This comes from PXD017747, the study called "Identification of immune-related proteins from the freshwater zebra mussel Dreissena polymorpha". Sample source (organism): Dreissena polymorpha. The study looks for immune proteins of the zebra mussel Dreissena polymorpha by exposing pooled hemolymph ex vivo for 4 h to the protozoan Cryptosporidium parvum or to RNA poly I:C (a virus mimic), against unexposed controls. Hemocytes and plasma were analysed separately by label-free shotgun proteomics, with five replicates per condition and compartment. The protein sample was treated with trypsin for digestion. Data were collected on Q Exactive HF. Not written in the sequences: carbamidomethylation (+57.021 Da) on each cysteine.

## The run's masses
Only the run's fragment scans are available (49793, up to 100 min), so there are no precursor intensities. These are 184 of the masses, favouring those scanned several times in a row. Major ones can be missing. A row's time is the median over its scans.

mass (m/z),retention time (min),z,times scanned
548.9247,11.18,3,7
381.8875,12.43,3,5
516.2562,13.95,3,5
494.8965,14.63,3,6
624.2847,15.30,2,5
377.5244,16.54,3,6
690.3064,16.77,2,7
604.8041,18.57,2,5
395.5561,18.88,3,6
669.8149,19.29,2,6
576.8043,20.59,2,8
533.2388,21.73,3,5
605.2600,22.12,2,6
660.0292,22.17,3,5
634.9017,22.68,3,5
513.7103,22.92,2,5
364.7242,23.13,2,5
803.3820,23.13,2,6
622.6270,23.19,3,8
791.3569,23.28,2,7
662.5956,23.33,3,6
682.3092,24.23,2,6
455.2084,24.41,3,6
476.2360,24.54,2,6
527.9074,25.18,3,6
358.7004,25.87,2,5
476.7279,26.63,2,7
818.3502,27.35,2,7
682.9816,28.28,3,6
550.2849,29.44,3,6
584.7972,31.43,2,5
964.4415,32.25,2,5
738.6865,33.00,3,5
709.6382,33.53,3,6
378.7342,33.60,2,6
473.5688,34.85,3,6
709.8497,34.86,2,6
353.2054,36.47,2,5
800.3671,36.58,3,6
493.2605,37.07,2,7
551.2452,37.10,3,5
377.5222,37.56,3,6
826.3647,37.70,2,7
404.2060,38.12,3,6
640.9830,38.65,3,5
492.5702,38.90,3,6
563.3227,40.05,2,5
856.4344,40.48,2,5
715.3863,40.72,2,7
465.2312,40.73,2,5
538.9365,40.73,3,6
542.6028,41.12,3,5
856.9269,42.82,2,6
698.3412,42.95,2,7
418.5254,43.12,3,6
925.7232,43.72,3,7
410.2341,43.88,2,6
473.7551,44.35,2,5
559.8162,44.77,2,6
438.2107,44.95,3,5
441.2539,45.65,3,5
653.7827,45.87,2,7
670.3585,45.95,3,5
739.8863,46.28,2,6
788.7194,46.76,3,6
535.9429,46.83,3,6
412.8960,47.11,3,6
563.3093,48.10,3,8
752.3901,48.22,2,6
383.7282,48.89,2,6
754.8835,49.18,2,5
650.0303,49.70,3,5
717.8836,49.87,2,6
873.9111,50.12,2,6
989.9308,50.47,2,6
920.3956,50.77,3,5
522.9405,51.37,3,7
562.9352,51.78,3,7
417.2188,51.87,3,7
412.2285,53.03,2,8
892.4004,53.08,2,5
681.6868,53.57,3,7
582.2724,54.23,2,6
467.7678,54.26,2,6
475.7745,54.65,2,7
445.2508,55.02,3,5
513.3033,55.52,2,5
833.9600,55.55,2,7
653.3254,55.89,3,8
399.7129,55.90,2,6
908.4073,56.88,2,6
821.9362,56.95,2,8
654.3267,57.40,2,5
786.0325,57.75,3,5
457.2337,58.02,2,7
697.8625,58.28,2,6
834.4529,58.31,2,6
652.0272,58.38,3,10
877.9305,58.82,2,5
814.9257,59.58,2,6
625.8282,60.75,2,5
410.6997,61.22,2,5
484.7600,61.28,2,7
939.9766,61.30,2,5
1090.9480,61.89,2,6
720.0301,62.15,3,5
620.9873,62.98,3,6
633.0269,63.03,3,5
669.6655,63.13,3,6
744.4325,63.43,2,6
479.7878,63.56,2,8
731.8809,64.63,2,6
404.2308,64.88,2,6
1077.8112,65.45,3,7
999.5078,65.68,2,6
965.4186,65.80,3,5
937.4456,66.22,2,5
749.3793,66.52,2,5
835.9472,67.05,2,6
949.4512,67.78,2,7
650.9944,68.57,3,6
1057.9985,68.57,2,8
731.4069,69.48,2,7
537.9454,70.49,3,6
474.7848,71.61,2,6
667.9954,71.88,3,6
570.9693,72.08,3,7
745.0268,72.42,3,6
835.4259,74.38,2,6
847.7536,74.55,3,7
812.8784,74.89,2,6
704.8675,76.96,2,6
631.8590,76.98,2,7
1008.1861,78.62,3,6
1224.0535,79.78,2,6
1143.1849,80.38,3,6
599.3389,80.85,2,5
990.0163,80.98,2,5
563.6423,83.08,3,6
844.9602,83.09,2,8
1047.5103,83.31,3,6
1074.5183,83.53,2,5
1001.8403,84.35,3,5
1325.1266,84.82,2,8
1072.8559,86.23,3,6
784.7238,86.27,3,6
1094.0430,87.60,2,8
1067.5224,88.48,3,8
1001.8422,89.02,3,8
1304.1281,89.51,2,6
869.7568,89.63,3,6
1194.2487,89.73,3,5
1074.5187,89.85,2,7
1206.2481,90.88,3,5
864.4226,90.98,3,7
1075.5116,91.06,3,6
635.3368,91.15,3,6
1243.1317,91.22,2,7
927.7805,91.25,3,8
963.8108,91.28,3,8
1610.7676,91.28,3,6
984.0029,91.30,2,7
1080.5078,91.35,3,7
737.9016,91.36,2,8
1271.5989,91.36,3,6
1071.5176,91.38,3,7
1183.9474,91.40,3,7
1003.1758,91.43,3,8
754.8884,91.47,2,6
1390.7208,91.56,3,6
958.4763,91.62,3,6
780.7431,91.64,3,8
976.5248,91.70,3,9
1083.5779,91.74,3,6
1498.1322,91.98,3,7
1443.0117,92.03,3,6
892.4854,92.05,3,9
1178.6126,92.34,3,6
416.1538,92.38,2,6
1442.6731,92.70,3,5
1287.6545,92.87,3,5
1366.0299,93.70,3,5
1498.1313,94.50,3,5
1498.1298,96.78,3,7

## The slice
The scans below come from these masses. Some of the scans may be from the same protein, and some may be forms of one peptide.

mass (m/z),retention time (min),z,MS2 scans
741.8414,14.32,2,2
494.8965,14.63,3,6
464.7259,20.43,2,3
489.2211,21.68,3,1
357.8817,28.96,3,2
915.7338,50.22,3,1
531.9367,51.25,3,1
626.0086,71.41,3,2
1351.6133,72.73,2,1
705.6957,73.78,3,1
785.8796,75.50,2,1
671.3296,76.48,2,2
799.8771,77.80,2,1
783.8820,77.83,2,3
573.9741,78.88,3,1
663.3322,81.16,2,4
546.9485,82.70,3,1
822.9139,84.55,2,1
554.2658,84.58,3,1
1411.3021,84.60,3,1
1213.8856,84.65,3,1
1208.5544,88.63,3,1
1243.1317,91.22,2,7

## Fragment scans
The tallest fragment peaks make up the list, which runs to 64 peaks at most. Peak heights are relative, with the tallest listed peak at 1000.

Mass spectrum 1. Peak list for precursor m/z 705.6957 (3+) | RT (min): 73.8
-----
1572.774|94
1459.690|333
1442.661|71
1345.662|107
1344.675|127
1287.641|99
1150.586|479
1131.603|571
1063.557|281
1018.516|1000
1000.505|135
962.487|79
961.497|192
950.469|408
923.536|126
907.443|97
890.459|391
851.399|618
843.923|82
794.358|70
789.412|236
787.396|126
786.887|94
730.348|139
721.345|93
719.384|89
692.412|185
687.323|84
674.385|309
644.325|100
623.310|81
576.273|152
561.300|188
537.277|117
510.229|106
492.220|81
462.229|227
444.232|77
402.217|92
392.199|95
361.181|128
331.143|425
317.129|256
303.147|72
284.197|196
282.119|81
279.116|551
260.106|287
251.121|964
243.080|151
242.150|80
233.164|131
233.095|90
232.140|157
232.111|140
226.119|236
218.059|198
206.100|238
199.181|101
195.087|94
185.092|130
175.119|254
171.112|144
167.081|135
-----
Call: VCGLLLDGHSLVFQNTGER (99%)
What each peak is: 175.12: y1; 232.11: a2; 260.11: b2; 282.12: internal GHS; 284.20: internal GLL; 317.13: b3; 331.14: internal CGL; 361.18: y3; 462.23: y4; 576.27: y5; 644.33: y11 2+; 721.35: y13-H2O 2+; 730.35: y13 2+; 786.89: y14 2+; 851.40: y7; 950.47: y8; 1063.56: y9; 1150.59: y10; 1287.64: y11; 1344.68: y12; 1442.66: y13-NH3; 1459.69: y13; 1572.77: y14

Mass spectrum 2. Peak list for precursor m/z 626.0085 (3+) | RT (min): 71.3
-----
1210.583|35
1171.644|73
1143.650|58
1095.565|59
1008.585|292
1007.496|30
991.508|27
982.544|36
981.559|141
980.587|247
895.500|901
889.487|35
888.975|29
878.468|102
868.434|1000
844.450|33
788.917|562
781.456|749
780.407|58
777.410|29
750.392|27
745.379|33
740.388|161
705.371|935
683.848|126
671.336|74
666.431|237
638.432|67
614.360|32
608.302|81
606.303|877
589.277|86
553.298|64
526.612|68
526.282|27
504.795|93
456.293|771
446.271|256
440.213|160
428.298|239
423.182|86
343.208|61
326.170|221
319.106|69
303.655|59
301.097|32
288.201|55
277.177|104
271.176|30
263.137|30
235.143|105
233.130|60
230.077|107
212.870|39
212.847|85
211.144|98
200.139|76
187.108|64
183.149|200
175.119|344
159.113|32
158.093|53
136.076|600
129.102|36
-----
Call: RVSIPLDNLYVCGTLR (99%)
What each peak is: 136.08: imm(Y); 158.09: y1-NH3; 159.11: internal VS-CO; 175.12: y1; 183.15: internal IP-CO; 187.11: internal VS; 211.14: internal IP; 230.08: internal DN; 235.14: internal YV-CO; 263.14: internal YV; 271.18: y2-NH3; 277.18: b5 2+; 288.20: y2; 301.10: internal CGT-H2O; 303.66: y5 2+; 319.11: internal CGT; 326.17: internal PLD; 343.21: b3; 428.30: a4; 440.21: internal PLDN; 446.27: y4; 456.29: b4; 504.80: b9 2+; 553.30: internal PLDNL; 589.28: y5-NH3; 606.30: y5; 638.43: a6; 666.43: b6; 705.37: y6; 781.46: b7; 868.43: y7; 878.47: b8-NH3; 895.50: b8; 980.59: a9; 1008.59: b9; 1095.57: y9; 1143.65: a10; 1171.64: b10; 1210.58: y10

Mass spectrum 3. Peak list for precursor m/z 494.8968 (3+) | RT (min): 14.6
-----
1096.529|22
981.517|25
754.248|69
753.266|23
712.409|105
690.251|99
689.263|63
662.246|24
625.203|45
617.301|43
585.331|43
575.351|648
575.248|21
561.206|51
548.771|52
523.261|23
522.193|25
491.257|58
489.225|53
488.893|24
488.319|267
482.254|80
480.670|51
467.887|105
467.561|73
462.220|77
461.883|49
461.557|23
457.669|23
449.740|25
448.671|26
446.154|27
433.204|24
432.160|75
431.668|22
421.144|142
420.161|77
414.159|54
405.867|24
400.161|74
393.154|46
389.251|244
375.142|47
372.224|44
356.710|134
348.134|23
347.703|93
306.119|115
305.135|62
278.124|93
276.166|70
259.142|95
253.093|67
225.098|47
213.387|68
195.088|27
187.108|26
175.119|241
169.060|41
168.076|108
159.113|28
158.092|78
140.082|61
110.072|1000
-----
Call: QGHDM(+15.99)GEHSVITR (99%)
What each peak is: 110.07: imm(H); 158.09: a2; 159.11: internal SV-CO; 168.08: b2-H2O; 169.06: b2-NH3; 175.12: y1; 187.11: internal SV; 195.09: internal GH; 225.10: internal HS; 253.09: internal HD; 259.14: y2-NH3; 276.17: y2; 305.14: b3-H2O; 306.12: b3-NH3; 347.70: y6-H2O 2+; 356.71: y6 2+; 372.22: y3-NH3; 389.25: y3; 420.16: b4-H2O; 421.14: b4-NH3; 433.20: y11 3+; 446.15: b8-NH3 2+; 449.74: y8 2+; 488.32: y4; 488.89: prec-H2O 3+; 489.23: prec-NH3 3+; 491.26: y9-CH4SO 2+; 523.26: y9 2+; 575.35: y5; 625.20: b6-NH3; 712.41: y6; 753.27: b7-H2O; 754.25: b7-NH3; 981.52: y9-CH4SO

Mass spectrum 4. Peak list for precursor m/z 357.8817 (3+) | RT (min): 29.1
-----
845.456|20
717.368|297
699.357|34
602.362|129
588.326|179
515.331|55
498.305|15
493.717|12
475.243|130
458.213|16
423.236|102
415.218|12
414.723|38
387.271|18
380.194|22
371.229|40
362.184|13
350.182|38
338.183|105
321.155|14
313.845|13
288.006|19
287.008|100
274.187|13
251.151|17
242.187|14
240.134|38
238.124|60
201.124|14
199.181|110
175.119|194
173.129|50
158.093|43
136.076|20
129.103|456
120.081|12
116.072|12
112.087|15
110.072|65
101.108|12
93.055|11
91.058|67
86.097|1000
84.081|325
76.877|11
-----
Call: LLKELHYR (99%)
What each peak is: 84.08: imm(K-NH3); 86.10: imm(L/I); 101.11: imm(K); 110.07: imm(H); 112.09: imm(R-NH3); 136.08: imm(Y); 158.09: y1-NH3; 175.12: y1; 199.18: a2; 238.12: y3 2+; 242.19: internal LK; 251.15: internal LH; 321.16: y2-NH3; 338.18: y2; 350.18: y5-H2O 2+; 362.18: internal ELH-H2O; 371.23: internal LKE; 380.19: internal ELH; 414.72: y6-NH3 2+; 423.24: y6 2+; 458.21: y3-NH3; 475.24: y3; 588.33: y4; 699.36: y5-H2O; 717.37: y5; 845.46: y6

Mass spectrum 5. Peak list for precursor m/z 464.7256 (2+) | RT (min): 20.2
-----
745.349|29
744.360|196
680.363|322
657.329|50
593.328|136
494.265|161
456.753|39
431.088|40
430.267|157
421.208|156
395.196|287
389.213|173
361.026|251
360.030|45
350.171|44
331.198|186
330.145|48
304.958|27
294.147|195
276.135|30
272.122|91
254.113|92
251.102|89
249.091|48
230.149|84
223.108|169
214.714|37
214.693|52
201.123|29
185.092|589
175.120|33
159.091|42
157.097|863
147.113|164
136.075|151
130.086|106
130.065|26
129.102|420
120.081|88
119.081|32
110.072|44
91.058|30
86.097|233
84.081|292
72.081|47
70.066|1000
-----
Call: SPSYVTM(+15.99)K (99%)
What each peak is: 70.07: imm(P); 72.08: imm(V); 84.08: imm(K-NH3); 129.10: y1-H2O; 130.09: y1-NH3; 136.08: imm(Y); 147.11: y1; 157.10: a2; 185.09: b2; 201.12: internal VT; 223.11: internal SY-CO; 230.15: y2-CH4SO; 249.09: internal TM(+15.99); 251.10: internal SY; 254.11: b3-H2O; 272.12: b3; 294.15: y2; 331.20: y3-CH4SO; 350.17: internal SYV; 389.21: y7-CH4SO 2+; 395.20: y3; 421.21: y7 2+; 430.27: y4-CH4SO; 494.27: y4; 593.33: y5-CH4SO; 657.33: y5; 680.36: y6-CH4SO; 744.36: y6

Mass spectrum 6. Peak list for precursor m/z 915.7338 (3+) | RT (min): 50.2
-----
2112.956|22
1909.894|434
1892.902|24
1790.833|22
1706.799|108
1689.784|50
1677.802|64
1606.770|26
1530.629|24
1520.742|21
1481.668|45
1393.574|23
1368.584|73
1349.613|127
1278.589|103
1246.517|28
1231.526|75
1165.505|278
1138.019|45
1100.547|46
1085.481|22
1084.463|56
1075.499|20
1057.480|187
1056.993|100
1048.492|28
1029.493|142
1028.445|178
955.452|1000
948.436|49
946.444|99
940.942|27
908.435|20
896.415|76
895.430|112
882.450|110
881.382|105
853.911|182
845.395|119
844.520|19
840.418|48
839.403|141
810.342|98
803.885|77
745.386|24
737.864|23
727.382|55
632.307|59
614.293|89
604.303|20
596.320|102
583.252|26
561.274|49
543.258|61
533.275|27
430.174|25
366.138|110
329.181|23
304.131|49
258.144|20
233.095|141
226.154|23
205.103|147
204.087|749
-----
Call: TMASGLALHFAGNCTR carrying about 1038 Da of N-glycan of unsettled composition (90%)
What each peak is: 204.09: oxonium HexNAc; 205.10: a2; 233.10: b2; 258.14: internal SGL; 304.13: b3; 329.18: internal ASGL; 366.14: oxonium HexHexNAc; 430.17: b5-H2O; 533.28: a6; 543.26: b6-H2O; 561.27: b6; 614.29: b7-H2O; 632.31: b7; 727.38: b8-H2O; 737.86: y14 2+; 745.39: b8; 853.91: Y0 2+; 882.45: b9; 955.45: Y1 2+; 1056.99: Y2 2+; 1075.50: y9; 1100.55: b11; 1138.02: Y3 2+; 1706.80: Y0; 1909.89: Y1; 2112.96: Y2

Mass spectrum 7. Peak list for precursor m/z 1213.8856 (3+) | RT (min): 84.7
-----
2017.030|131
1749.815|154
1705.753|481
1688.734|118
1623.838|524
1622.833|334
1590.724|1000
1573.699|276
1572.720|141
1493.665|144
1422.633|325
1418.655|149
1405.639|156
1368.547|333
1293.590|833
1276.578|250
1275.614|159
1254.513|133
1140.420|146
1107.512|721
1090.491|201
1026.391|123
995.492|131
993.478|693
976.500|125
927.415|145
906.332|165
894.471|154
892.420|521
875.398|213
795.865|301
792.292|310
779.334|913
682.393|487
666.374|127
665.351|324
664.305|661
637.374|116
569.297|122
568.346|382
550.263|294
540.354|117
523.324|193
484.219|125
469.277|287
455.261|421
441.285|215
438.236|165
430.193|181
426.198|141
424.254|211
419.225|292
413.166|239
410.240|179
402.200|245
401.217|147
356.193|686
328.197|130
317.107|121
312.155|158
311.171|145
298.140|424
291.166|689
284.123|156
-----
Call: IGGQIVNPDVMM(+15.99)SDFSGGIDPAEWNTLDNMQSGK (50%) / IGGQIVNPDVM(+15.99)MSDFSGGIDPAEWNTLDNMQSGK (45%)
Localization is not certain.
What each peak is for the leading candidate: 284.12: internal DPA; 291.17: y3; 298.14: internal PAE; 311.17: internal VNP; 312.16: internal PDV; 328.20: a4; 356.19: b4; 401.22: y4-H2O; 402.20: y4-NH3; 413.17: internal DPAE; 419.23: y4; 424.25: internal IVNP; 426.20: internal VNPD; 441.29: a5; 455.26: internal QIVN; 469.28: b5; 484.22: internal PAEW; 540.35: a6; 550.26: y5; 568.35: b6; 664.31: y6; 682.39: b7; 779.33: y7; 795.87: y14 2+; 875.40: y8-NH3; 892.42: y8; 894.47: b9; 1090.49: y10-NH3; 1107.51: y10; 1293.59: y11; 1422.63: y12; 1493.67: y13; 1572.72: y14-H2O; 1573.70: y14-NH3; 1590.72: y14; 1688.73: y15-NH3; 1705.75: y15

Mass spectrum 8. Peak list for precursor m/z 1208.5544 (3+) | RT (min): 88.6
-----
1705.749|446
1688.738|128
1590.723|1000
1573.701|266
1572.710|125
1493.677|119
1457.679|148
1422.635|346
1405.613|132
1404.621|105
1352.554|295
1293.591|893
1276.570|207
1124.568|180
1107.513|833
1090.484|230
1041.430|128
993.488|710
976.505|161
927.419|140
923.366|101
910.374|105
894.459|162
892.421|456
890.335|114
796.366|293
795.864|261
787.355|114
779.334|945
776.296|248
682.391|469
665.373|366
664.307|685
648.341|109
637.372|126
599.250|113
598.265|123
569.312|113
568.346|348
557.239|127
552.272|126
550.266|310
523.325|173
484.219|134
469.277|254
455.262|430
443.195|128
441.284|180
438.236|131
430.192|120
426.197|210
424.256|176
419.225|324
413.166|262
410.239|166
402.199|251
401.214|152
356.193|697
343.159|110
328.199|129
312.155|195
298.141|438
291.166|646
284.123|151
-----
Call: IGGQIVNPDVMMSDFSGGIDPAEWNTLDNMQSGK (99%)
What each peak is: 284.12: internal DPA; 291.17: y3; 298.14: internal PAE; 312.16: internal PDV; 328.20: a4; 343.16: internal LDN; 356.19: b4; 401.21: y4-H2O; 402.20: y4-NH3; 413.17: internal DPAE; 419.23: y4; 424.26: internal IVNP; 426.20: internal VNPD; 441.28: a5; 443.20: internal PDVM; 455.26: internal QIVN; 469.28: b5; 484.22: internal PAEW; 550.27: y5; 568.35: b6; 598.27: internal PAEWN; 664.31: y6; 682.39: b7; 779.33: y7; 787.36: y14-NH3 2+; 795.86: y14 2+; 796.37: y14 2+ isotope; 892.42: y8; 976.51: b10-NH3; 1090.48: y10-NH3; 1107.51: y10; 1124.57: b11; 1276.57: y11-NH3; 1293.59: y11; 1404.62: y12-H2O; 1405.61: y12-NH3; 1422.64: y12; 1457.68: b14; 1493.68: y13; 1572.71: y14-H2O; 1573.70: y14-NH3; 1590.72: y14; 1688.74: y15-NH3; 1705.75: y15

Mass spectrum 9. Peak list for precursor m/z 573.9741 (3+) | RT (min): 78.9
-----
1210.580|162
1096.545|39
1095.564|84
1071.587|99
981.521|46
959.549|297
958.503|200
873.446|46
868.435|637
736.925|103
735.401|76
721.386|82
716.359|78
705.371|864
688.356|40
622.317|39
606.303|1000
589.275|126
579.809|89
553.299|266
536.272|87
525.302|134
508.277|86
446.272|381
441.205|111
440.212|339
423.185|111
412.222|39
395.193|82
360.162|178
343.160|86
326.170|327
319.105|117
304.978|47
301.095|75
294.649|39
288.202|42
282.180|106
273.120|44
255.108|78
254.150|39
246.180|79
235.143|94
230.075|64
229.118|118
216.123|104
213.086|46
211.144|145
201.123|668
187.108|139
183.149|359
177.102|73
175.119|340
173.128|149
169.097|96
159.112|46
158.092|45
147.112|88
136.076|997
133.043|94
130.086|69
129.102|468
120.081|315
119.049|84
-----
Compared with scan 2, this peptide measures about 156.10 Da lighter. Recurring here: scan 2's y1, y2, y4, y5, y6, y7, y9 and y10. Shifted by that mass: that scan's b3 to 187.11 (b2 here).
Call: VSIPLDNLYVCGTLR (99%)
What each peak is: 133.04: imm(C(cam)); 136.08: imm(Y); 158.09: y1-NH3; 159.11: a2; 169.10: b2-H2O; 173.13: internal SI-CO; 175.12: y1; 183.15: internal IP-CO; 187.11: b2; 201.12: internal SI; 211.14: internal IP; 229.12: internal LD; 230.08: internal DN; 282.18: b3-H2O; 288.20: y2; 294.65: y5-H2O 2+; 301.10: internal CGT-H2O; 319.11: internal CGT; 326.17: internal PLD; 343.16: internal LDN; 440.21: internal PLDN; 446.27: y4; 553.30: internal PLDNL; 589.28: y5-NH3; 606.30: y5; 705.37: y6; 716.36: internal PLDNLY; 721.39: b7-H2O; 868.44: y7; 981.52: y8; 1095.56: y9; 1210.58: y10

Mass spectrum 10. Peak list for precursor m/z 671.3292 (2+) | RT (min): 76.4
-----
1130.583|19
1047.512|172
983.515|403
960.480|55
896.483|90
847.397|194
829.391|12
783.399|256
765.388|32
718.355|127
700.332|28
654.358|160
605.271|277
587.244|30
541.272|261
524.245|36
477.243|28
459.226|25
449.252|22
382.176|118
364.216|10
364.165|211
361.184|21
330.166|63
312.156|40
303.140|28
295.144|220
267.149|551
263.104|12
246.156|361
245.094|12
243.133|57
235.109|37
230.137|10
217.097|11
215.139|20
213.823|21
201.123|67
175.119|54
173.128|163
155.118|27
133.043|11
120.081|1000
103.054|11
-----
Call: FFSIELPM(+15.99)DAR (99%)
What each peak is: 120.08: imm(F); 173.13: internal SI-CO; 175.12: y1; 201.12: internal SI; 215.14: internal IE-CO; 217.10: internal FS-H2O; 235.11: internal FS; 243.13: internal IE; 245.09: internal PM(+15.99); 246.16: y2; 267.15: a2; 295.14: b2; 303.14: y5 2+; 312.16: internal SIE-H2O; 330.17: internal SIE; 361.18: y3; 364.17: b3-H2O; 382.18: b3; 541.27: y5-CH4SO; 605.27: y5; 654.36: y6-CH4SO; 718.36: y6; 783.40: y7-CH4SO; 829.39: y7-H2O; 847.40: y7; 896.48: y8-CH4SO; 960.48: y8; 983.52: y9-CH4SO; 1047.51: y9; 1130.58: y10-CH4SO

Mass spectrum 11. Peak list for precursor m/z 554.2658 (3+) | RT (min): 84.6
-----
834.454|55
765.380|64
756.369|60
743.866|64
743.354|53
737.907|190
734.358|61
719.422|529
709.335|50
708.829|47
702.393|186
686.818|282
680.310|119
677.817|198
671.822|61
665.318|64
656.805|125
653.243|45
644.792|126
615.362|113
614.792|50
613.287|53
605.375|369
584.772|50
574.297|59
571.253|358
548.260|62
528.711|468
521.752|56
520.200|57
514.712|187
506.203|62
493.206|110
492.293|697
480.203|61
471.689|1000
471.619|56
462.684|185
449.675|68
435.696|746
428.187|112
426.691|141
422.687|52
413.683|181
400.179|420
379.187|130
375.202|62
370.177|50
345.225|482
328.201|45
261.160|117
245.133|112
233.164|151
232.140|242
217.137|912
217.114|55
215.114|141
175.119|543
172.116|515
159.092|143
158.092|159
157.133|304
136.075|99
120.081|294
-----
Call: MLSTWAVDNLFIGR plus a calcium ion in place of two protons (+37.947 Da), site not determined (90%)
What each peak is: 120.08: imm(F); 158.09: y1-NH3; 159.09: imm(W); 175.12: y1; 215.11: y2-NH3; 217.14: a2; 232.14: y2; 233.16: internal LF-CO; 245.13: b2; 261.16: internal LF; 328.20: y3-NH3; 345.23: y3; 375.20: internal NLF; 428.19: y7-NH3 2+; 492.29: y4; 521.75: y9 2+; 548.26: prec-H2O 3+; 605.38: y5; 614.79: y10 2+; 656.81: y11-NH3 2+; 665.32: y11 2+; 702.39: y6-NH3; 708.83: y12 2+; 709.34: y12 2+ isotope; 719.42: y6; 756.37: y13-H2O 2+; 765.38: y13 2+

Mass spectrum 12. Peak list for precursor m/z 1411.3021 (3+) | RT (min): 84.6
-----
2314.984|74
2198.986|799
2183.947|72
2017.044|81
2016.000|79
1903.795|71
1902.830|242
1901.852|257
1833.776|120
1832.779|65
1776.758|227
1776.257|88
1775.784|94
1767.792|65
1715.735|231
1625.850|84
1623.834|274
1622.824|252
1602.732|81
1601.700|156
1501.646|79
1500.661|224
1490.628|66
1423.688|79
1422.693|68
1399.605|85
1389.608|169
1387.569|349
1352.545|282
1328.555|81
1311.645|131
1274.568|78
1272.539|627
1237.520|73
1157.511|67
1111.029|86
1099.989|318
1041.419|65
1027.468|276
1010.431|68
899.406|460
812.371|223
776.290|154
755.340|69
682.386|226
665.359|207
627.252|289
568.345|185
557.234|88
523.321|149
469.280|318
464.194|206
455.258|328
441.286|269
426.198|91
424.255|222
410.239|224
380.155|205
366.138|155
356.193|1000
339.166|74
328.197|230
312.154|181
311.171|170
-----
Against scan 8, this peptide measures about 608.24 Da heavier. Shared peaks include that scan's b4, b5, b6 and b7. Shifted by that mass: that scan's y3 to 899.41 (y7 here), y4 to 1027.47 (y8 here), y6 to 1272.54 (y10 here), y7 to 1387.57 (y11 here), y8 to 1500.66 (y12 here).
Call: IGGQIVNPDVMMSDFSGGIDPAEWNTLDNMQSGKYCER (90%)
What each peak is: 311.17: internal VNP; 312.15: internal PDV; 328.20: a4; 339.17: b4-NH3; 356.19: b4; 424.26: internal IVNP; 426.20: internal VNPD; 441.29: a5; 455.26: internal QIVN; 464.19: y3; 469.28: b5; 568.35: b6; 627.25: y4; 665.36: b7-NH3; 682.39: b7; 755.34: y5; 812.37: y6; 899.41: y7; 1010.43: y8-NH3; 1027.47: y8; 1099.99: y18 2+; 1157.51: y19 2+; 1272.54: y10; 1387.57: y11; 1500.66: y12; 1601.70: y13; 1715.74: y14; 1775.78: y31 2+; 1832.78: y32 2+; 1901.85: y15; 2198.99: y18

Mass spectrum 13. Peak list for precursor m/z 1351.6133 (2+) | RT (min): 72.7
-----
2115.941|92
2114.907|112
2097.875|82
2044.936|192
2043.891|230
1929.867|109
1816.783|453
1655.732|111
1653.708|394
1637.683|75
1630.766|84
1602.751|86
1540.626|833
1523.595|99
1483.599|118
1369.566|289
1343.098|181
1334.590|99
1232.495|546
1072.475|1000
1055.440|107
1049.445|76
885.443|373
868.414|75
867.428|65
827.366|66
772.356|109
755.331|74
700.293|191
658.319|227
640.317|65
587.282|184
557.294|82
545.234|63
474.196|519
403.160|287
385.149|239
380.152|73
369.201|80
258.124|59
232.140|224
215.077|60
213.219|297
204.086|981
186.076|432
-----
Call: DTWALANLYIGNHCPQFCNGHGR with an M+1 precursor (99%)
What each peak is: 232.14: y2; 258.12: internal WA; 369.20: y3; 385.15: b3-H2O; 403.16: b3; 474.20: b4; 587.28: b5; 640.32: b6-H2O; 658.32: b6; 700.29: y6; 755.33: b7-NH3; 772.36: b7; 827.37: y14 2+; 867.43: b8-H2O; 868.41: b8-NH3; 885.44: b8; 1049.45: y18-NH3 2+; 1055.44: y9-NH3; 1072.48: y9; 1232.50: y10; 1369.57: y11; 1483.60: y12; 1523.60: y13-NH3; 1540.63: y13; 1653.71: y14; 1816.78: y15; 1929.87: y16; 2043.89: y17; 2097.88: y18-NH3; 2114.91: y18

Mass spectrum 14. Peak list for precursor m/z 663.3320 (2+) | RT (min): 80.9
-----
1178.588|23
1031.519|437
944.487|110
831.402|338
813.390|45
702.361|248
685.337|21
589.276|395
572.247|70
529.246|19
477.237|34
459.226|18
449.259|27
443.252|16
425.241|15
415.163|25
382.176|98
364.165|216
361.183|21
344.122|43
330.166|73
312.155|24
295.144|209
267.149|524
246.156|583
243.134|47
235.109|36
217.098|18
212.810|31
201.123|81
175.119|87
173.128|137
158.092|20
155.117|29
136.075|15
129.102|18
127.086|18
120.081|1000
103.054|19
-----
Against scan 10, this peptide measures about 15.99 Da lighter. The peaks in common include that scan's b2, b3, y1, y2 and y3. Moved by the same mass: that scan's y5 to 589.28, y6 to 702.36, y7 to 831.40, y8 to 944.49, y9 to 1031.52.
Call: FFSIELPMDAR (99%)
What each peak is: 120.08: imm(F); 158.09: y1-NH3; 173.13: internal SI-CO; 175.12: y1; 201.12: internal SI; 217.10: internal FS-H2O; 235.11: internal FS; 243.13: internal IE; 246.16: y2; 267.15: a2; 295.14: b2; 312.16: internal SIE-H2O; 330.17: internal SIE; 361.18: y3; 364.17: b3-H2O; 382.18: b3; 415.16: internal PMDA; 443.25: internal SIEL; 477.24: internal FSIE; 572.25: y5-NH3; 589.28: y5; 685.34: y6-NH3; 702.36: y6; 813.39: y7-H2O; 831.40: y7; 944.49: y8; 1031.52: y9; 1178.59: y10

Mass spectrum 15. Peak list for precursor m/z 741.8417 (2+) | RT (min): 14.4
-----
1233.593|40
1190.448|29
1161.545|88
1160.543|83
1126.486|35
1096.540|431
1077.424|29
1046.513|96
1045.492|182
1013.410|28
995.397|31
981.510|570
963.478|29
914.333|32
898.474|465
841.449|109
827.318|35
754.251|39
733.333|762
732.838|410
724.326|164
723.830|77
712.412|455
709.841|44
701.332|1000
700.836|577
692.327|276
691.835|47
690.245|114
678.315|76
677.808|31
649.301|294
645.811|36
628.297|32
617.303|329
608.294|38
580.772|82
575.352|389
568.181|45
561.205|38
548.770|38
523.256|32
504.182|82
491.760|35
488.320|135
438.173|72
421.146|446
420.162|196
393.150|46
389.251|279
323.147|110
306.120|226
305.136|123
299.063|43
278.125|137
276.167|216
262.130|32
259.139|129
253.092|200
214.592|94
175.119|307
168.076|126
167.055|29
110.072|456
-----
Same neutral mass as scan 3, in a different charge state and at about the same time. The peaks in common include that scan's y1, y2, y3, y4, y5, y6 and y9 2+.
Call: QGHDM(+15.99)GEHSVITR (99%)
What each peak is: 110.07: imm(H); 168.08: b2-H2O; 175.12: y1; 253.09: internal HD; 259.14: y2-NH3; 276.17: y2; 305.14: b3-H2O; 306.12: b3-NH3; 323.15: b3; 389.25: y3; 420.16: b4-H2O; 421.15: b4-NH3; 438.17: b4; 488.32: y4; 523.26: y9 2+; 548.77: y10-CH4SO 2+; 568.18: b5-NH3; 575.35: y5; 580.77: y10 2+; 617.30: y11-CH4SO 2+; 645.81: y12-CH4SO 2+; 649.30: y11 2+; 677.81: y12 2+; 709.84: prec-CH4SO 2+; 712.41: y6; 732.84: prec-H2O 2+; 733.33: prec-NH3 2+; 754.25: b7-NH3; 841.45: y7; 898.47: y8; 981.51: y9-CH4SO; 1096.54: y10-CH4SO; 1160.54: y10; 1161.55: y10 isotope; 1233.59: y11-CH4SO

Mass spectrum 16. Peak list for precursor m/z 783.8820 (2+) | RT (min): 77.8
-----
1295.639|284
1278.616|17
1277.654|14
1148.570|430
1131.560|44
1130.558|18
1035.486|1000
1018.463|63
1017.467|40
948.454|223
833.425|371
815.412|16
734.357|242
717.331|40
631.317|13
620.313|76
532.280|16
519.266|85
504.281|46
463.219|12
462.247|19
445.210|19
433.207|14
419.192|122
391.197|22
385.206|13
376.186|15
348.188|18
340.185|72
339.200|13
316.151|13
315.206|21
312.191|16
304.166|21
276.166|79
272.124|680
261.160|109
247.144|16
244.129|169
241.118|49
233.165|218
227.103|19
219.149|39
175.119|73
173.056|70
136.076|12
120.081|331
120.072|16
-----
Call: DGVFLSDVNTGWTR (99%)
What each peak is: 120.08: imm(F); 173.06: b2; 175.12: y1; 219.15: internal VF-CO; 233.17: internal FL-CO; 244.13: a3; 247.14: internal VF; 261.16: internal FL; 272.12: b3; 276.17: y2; 304.17: internal GVF; 316.15: internal LSD; 391.20: a4; 419.19: b4; 462.25: y3; 463.22: internal FLSD; 504.28: a5; 519.27: y4; 532.28: b5; 620.31: y5; 717.33: y6-NH3; 734.36: y6; 815.41: y7-H2O; 833.43: y7; 948.45: y8; 1017.47: y9-H2O; 1018.46: y9-NH3; 1035.49: y9; 1130.56: y10-H2O; 1148.57: y10; 1278.62: y11-NH3; 1295.64: y11

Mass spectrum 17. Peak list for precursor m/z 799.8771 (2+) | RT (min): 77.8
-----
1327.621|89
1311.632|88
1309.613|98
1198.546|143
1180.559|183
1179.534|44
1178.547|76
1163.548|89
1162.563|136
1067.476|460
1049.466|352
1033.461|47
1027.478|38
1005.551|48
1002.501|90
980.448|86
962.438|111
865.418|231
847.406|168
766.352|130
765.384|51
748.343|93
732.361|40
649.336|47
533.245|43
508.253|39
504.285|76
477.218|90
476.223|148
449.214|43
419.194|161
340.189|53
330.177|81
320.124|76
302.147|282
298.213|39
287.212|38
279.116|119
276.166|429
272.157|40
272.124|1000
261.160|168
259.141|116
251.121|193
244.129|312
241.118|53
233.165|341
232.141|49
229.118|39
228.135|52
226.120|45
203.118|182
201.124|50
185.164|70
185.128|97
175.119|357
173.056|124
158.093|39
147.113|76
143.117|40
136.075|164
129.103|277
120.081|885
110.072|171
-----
Against scan 16, this peptide measures about 31.99 Da heavier. The peaks in common include scan 16's b2, b3, b4, y1 and y2. Moved by the same mass: that scan's y6 to 766.35, y7 to 865.42, y8 to 980.45, y9 to 1067.48, y10 to 1180.56.
Call: DGVFLSDVNTGW(+31.99)TR (85%)
What each peak is: 120.08: imm(F); 158.09: y1-NH3; 173.06: b2; 175.12: y1; 201.12: internal LS; 233.17: internal FL-CO; 244.13: a3; 259.14: y2-NH3; 261.16: internal FL; 272.12: b3; 276.17: y2; 320.12: internal W(+31.99)T; 419.19: b4; 476.22: y3-H2O; 533.25: y4-H2O; 748.34: y6-H2O; 766.35: y6; 847.41: y7-H2O; 865.42: y7; 962.44: y8-H2O; 980.45: y8; 1049.47: y9-H2O; 1067.48: y9; 1180.56: y10; 1309.61: y11-H2O; 1327.62: y11

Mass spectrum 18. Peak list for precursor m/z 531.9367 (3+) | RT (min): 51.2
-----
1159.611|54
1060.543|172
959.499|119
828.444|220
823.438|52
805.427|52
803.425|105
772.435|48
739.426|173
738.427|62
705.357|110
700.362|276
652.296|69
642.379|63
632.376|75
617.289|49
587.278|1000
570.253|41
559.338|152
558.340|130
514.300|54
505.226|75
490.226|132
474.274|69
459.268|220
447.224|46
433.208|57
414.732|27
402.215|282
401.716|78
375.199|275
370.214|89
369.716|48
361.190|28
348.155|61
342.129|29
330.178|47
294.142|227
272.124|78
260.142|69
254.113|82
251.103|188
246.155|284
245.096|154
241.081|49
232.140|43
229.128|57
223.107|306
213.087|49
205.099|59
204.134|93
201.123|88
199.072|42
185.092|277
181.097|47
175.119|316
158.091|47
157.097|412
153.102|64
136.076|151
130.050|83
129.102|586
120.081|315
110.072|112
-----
Against scan 5, this peptide measures about 665.35 Da heavier. The peaks in common include scan 5's b2 and b3. Moved by the same mass: scan 5's y2 to 959.50 (y8 here), y3 to 1060.54 (y9 here), y4 to 1159.61 (y10 here).
Call: SPSYVTMKLPDEAR (99%)
What each peak is: 136.08: imm(Y); 157.10: a2; 158.09: y1-NH3; 175.12: y1; 185.09: b2; 201.12: internal VT; 213.09: internal PD; 223.11: internal SY-CO; 229.13: y2-NH3; 246.16: y2; 251.10: internal SY; 254.11: b3-H2O; 260.14: internal MK; 272.12: b3; 294.14: y5 2+; 342.13: internal PDE; 348.16: internal PSY; 361.19: internal TMK; 375.20: y3; 414.73: y7 2+; 447.22: internal PSYV; 474.27: internal TMKL; 490.23: y4; 570.25: y5-NH3; 587.28: y5; 617.29: b6-H2O; 700.36: y6; 705.36: y12 2+; 959.50: y8; 1060.54: y9; 1159.61: y10

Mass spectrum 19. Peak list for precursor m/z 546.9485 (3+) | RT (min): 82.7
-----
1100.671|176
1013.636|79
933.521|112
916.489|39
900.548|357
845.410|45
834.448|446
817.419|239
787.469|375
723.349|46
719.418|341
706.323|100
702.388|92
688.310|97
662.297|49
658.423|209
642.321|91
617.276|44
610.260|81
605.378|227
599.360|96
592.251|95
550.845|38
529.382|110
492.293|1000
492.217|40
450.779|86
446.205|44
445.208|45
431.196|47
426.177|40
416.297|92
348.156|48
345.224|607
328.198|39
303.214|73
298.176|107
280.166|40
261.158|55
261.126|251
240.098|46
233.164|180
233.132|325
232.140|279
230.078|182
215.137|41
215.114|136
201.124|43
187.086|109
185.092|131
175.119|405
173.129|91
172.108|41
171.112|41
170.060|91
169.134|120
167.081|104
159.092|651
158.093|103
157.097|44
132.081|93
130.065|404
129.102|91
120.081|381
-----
Relative to scan 11, the neutral mass is about 21.95 Da lighter. Shared peaks include scan 11's y1, y2, y3, y4, y5 and y6.
Call: M(+15.99)LSTWAVDNLFIGR (99%)
What each peak is: 120.08: imm(F); 158.09: y1-NH3; 159.09: imm(W); 171.11: internal AV; 173.13: internal LS-CO; 175.12: y1; 201.12: internal LS; 215.11: y2-NH3; 230.08: internal DN; 232.14: y2; 233.13: a2; 233.16: internal LF-CO; 261.13: b2; 261.16: internal LF; 328.20: y3-NH3; 345.22: y3; 348.16: b3; 431.20: b4-H2O; 446.21: internal STWA; 492.29: y4; 605.38: y5; 617.28: b5-H2O; 642.32: b6-CH4SO; 688.31: b6-H2O; 702.39: y6-NH3; 706.32: b6; 719.42: y6; 817.42: y7-NH3; 834.45: y7; 916.49: y8-NH3; 933.52: y8

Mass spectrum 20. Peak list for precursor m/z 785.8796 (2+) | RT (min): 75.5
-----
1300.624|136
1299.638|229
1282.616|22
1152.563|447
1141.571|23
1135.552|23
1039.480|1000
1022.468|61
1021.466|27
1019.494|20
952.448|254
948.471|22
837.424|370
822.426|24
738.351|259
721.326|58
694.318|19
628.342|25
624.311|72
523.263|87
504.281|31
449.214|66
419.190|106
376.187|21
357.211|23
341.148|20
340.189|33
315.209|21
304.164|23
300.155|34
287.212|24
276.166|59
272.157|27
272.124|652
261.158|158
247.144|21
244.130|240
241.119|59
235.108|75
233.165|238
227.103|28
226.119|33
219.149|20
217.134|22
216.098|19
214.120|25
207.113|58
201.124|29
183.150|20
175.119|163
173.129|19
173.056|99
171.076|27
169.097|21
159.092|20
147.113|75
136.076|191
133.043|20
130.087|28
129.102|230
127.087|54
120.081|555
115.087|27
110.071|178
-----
Compared with scan 16, the neutral mass is about 4.00 Da heavier. Shared peaks include that scan's b2, b3, b4, y1 and y2. Moved by the same mass: that scan's y4 to 523.26, y5 to 624.31, y6 to 738.35, y7 to 837.42, y8 to 952.45.
Call: DGVFLSDVNTGW(+3.99)TR (90%)
What each peak is: 120.08: imm(F); 159.09: imm(W); 173.06: b2; 173.13: internal LS-CO; 175.12: y1; 201.12: internal LS; 214.12: internal VN; 216.10: internal NT; 219.15: internal VF-CO; 233.17: internal FL-CO; 244.13: a3; 247.14: internal VF; 261.16: internal FL; 272.12: b3; 276.17: y2; 304.16: internal GVF; 419.19: b4; 449.21: y3-NH3; 523.26: y4; 624.31: y5; 721.33: y6-NH3; 738.35: y6; 837.42: y7; 952.45: y8; 1021.47: y9-H2O; 1039.48: y9; 1152.56: y10; 1282.62: y11-NH3; 1299.64: y11

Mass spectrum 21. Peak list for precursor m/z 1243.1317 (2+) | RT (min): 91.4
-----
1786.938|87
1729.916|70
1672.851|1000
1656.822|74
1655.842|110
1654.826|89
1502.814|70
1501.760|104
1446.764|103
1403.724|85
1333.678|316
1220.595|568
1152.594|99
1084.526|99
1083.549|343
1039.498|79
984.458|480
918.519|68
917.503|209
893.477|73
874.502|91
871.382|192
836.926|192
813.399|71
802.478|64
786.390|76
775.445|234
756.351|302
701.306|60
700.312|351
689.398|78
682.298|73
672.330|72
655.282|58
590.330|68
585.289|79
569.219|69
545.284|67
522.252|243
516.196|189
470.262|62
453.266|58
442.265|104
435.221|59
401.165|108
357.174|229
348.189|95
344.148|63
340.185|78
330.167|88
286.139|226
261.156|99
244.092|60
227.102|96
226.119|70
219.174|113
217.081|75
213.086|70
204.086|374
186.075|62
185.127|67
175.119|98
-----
Call: LADGLDDLPEILHVLDSFSSSNK (99%)
What each peak is: 185.13: b2; 227.10: internal PE; 244.09: internal ADG; 261.16: y2; 286.14: internal DGL; 340.19: internal LPE; 344.15: internal LDD; 348.19: y3; 357.17: b4; 401.17: internal DGLD; 435.22: y4; 442.27: a5; 470.26: b5; 522.25: y5; 585.29: b6; 590.33: internal PEILH; 682.30: b7-H2O; 689.40: internal PEILHV; 700.31: b7; 756.35: y7; 813.40: b8; 836.93: y15 2+; 871.38: y8; 893.48: y16 2+; 984.46: y9; 1039.50: b10; 1083.55: y10; 1152.59: b11; 1220.60: y11; 1333.68: y12; 1446.76: y13; 1654.83: y15-H2O; 1655.84: y15-NH3; 1672.85: y15; 1729.92: b16

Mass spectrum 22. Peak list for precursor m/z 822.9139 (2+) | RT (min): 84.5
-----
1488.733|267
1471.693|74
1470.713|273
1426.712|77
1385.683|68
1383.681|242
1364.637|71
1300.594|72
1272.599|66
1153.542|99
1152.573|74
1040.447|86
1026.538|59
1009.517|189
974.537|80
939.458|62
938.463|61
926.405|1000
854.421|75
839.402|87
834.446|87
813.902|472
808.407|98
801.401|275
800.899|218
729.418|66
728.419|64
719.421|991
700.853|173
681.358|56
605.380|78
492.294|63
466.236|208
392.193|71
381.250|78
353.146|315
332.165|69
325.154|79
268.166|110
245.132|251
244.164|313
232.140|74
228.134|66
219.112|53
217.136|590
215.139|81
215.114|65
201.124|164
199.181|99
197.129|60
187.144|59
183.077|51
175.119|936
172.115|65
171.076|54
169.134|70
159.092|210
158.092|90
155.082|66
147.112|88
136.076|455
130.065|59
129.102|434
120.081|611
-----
Relative to scan 19, this peptide measures about 5.99 Da heavier. Shared peaks include that scan's y1, y2, y4, y5 and y6.
Call: MLSTWAVDNLFIGR, carrying a sodium ion in place of a proton (+21.982 Da) at an undetermined site (90%)
What each peak is: 120.08: imm(F); 158.09: y1-NH3; 159.09: imm(W); 175.12: y1; 201.12: internal LS; 215.11: y2-NH3; 217.14: a2; 228.13: internal NL; 232.14: y2; 245.13: b2; 332.17: b3; 492.29: y4; 605.38: y5; 700.85: y12 2+; 719.42: y6; 813.90: prec-H2O 2+; 839.40: y7-NH3; 926.41: b8; 938.46: y8-NH3; 1009.52: y9-NH3; 1026.54: y9; 1040.45: b9; 1153.54: b10; 1300.59: b11; 1383.68: y12-NH3; 1470.71: b13

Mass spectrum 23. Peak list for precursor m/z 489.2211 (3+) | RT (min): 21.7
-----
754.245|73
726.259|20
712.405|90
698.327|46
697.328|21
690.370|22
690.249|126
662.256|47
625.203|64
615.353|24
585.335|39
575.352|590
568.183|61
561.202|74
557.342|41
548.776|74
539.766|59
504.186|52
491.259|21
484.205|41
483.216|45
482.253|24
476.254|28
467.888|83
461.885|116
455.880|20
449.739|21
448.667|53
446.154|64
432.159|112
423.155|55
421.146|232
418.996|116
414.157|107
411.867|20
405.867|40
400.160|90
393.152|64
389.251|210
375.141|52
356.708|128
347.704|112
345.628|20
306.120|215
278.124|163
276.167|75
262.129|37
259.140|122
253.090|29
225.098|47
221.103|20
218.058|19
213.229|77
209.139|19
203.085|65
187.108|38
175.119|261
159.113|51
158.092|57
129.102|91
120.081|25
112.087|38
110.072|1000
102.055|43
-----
Relative to scan 3, this peptide measures about 17.03 Da lighter. The peaks in common include scan 3's y1, y2, y3, y5, y6, y6 2+ and y8 2+.
Call: (-17.03)-QGHDM(+15.99)GEHSVITR (99%)
What each peak is: 102.06: imm(E); 110.07: imm(H); 112.09: imm(R-NH3); 158.09: y1-NH3; 159.11: internal SV-CO; 175.12: y1; 187.11: internal SV; 225.10: internal HS; 259.14: y2-NH3; 276.17: y2; 278.12: a3; 306.12: b3; 347.70: y6-H2O 2+; 356.71: y6 2+; 389.25: y3; 393.15: a4; 421.15: b4; 446.15: b8 2+; 449.74: y8 2+; 467.89: prec-CH4SO 3+; 483.22: prec-H2O 3+; 504.19: b5-CH4SO; 557.34: y5-H2O; 561.20: b6-CH4SO; 568.18: b5; 575.35: y5; 625.20: b6; 690.25: b7-CH4SO; 712.41: y6; 754.25: b7

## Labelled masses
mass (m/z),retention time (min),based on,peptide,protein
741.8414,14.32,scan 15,QGHDM(+15.99)GEHSVITR,Reelin (A0A9D4FR46)
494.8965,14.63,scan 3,QGHDM(+15.99)GEHSVITR,Reelin (A0A9D4FR46)
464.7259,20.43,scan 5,SPSYVTM(+15.99)K,Reelin (A0A9D4FR46)
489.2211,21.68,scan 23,(-17.03)-QGHDM(+15.99)GEHSVITR,Reelin (A0A9D4FR46)
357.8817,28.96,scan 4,LLKELHYR,Reelin (A0A9D4FR46)
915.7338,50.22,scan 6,"TMASGLALHFAGNCTR, glycosylated (about 1038 Da of glycan, composition uncertain)",Reelin (A0A9D4FR46)
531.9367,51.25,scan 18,SPSYVTMKLPDEAR,Reelin (A0A9D4FR46)
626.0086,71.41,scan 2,RVSIPLDNLYVCGTLR,Reelin (A0A9D4FR46)
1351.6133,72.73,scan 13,DTWALANLYIGNHCPQFCNGHGR with an M+1 precursor,Reelin (A0A9D4FR46)
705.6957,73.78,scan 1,VCGLLLDGHSLVFQNTGER,Reelin (A0A9D4FR46)
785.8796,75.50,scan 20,DGVFLSDVNTGW(+3.99)TR,Reelin (A0A9D4FR46)
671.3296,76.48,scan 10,FFSIELPM(+15.99)DAR,Reelin (A0A9D4FR46)
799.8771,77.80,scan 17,DGVFLSDVNTGW(+31.99)TR,Reelin (A0A9D4FR46)
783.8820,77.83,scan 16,DGVFLSDVNTGWTR,Reelin (A0A9D4FR46)
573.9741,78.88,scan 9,VSIPLDNLYVCGTLR,Reelin (A0A9D4FR46)
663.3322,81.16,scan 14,FFSIELPMDAR,Reelin (A0A9D4FR46)
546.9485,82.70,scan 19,M(+15.99)LSTWAVDNLFIGR,Reelin (A0A9D4FR46)
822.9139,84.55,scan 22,MLSTWAVDNLFIGR + a sodium ion in place of a proton (+21.982 Da) (site open),Reelin (A0A9D4FR46)
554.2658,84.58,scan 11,"MLSTWAVDNLFIGR plus a calcium ion in place of two protons (+37.947 Da), site not determined",Reelin (A0A9D4FR46)
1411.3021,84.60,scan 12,IGGQIVNPDVMMSDFSGGIDPAEWNTLDNMQSGKYCER,Reelin (A0A9D4FR46)
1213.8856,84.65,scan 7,IGGQIVNPDVMM(+15.99)SDFSGGIDPAEWNTLDNMQSGK (site uncertain),Reelin (A0A9D4FR46)
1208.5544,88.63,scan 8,IGGQIVNPDVMMSDFSGGIDPAEWNTLDNMQSGK,Reelin (A0A9D4FR46)
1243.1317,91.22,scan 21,LADGLDDLPEILHVLDSFSSSNK,Reelin (A0A9D4FR46)

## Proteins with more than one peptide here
- Scans 1, 2, 3, 4, 5, 6, 7, 8, 9, 10, 11, 12, 13, 14, 15, 16, 17, 18, 19, 20, 21, 22 and 23: 15 peptides of Reelin (DPMN_131701, A0A9D4FR46). These scans cover residues 696-703, 710-720, 737-750, 803-815, 890-905, 976-998, 1016-1034, 1252-1265, 1293-1315, 1368-1383, 1441-1454 and 1482-1519 of its 2271 residues.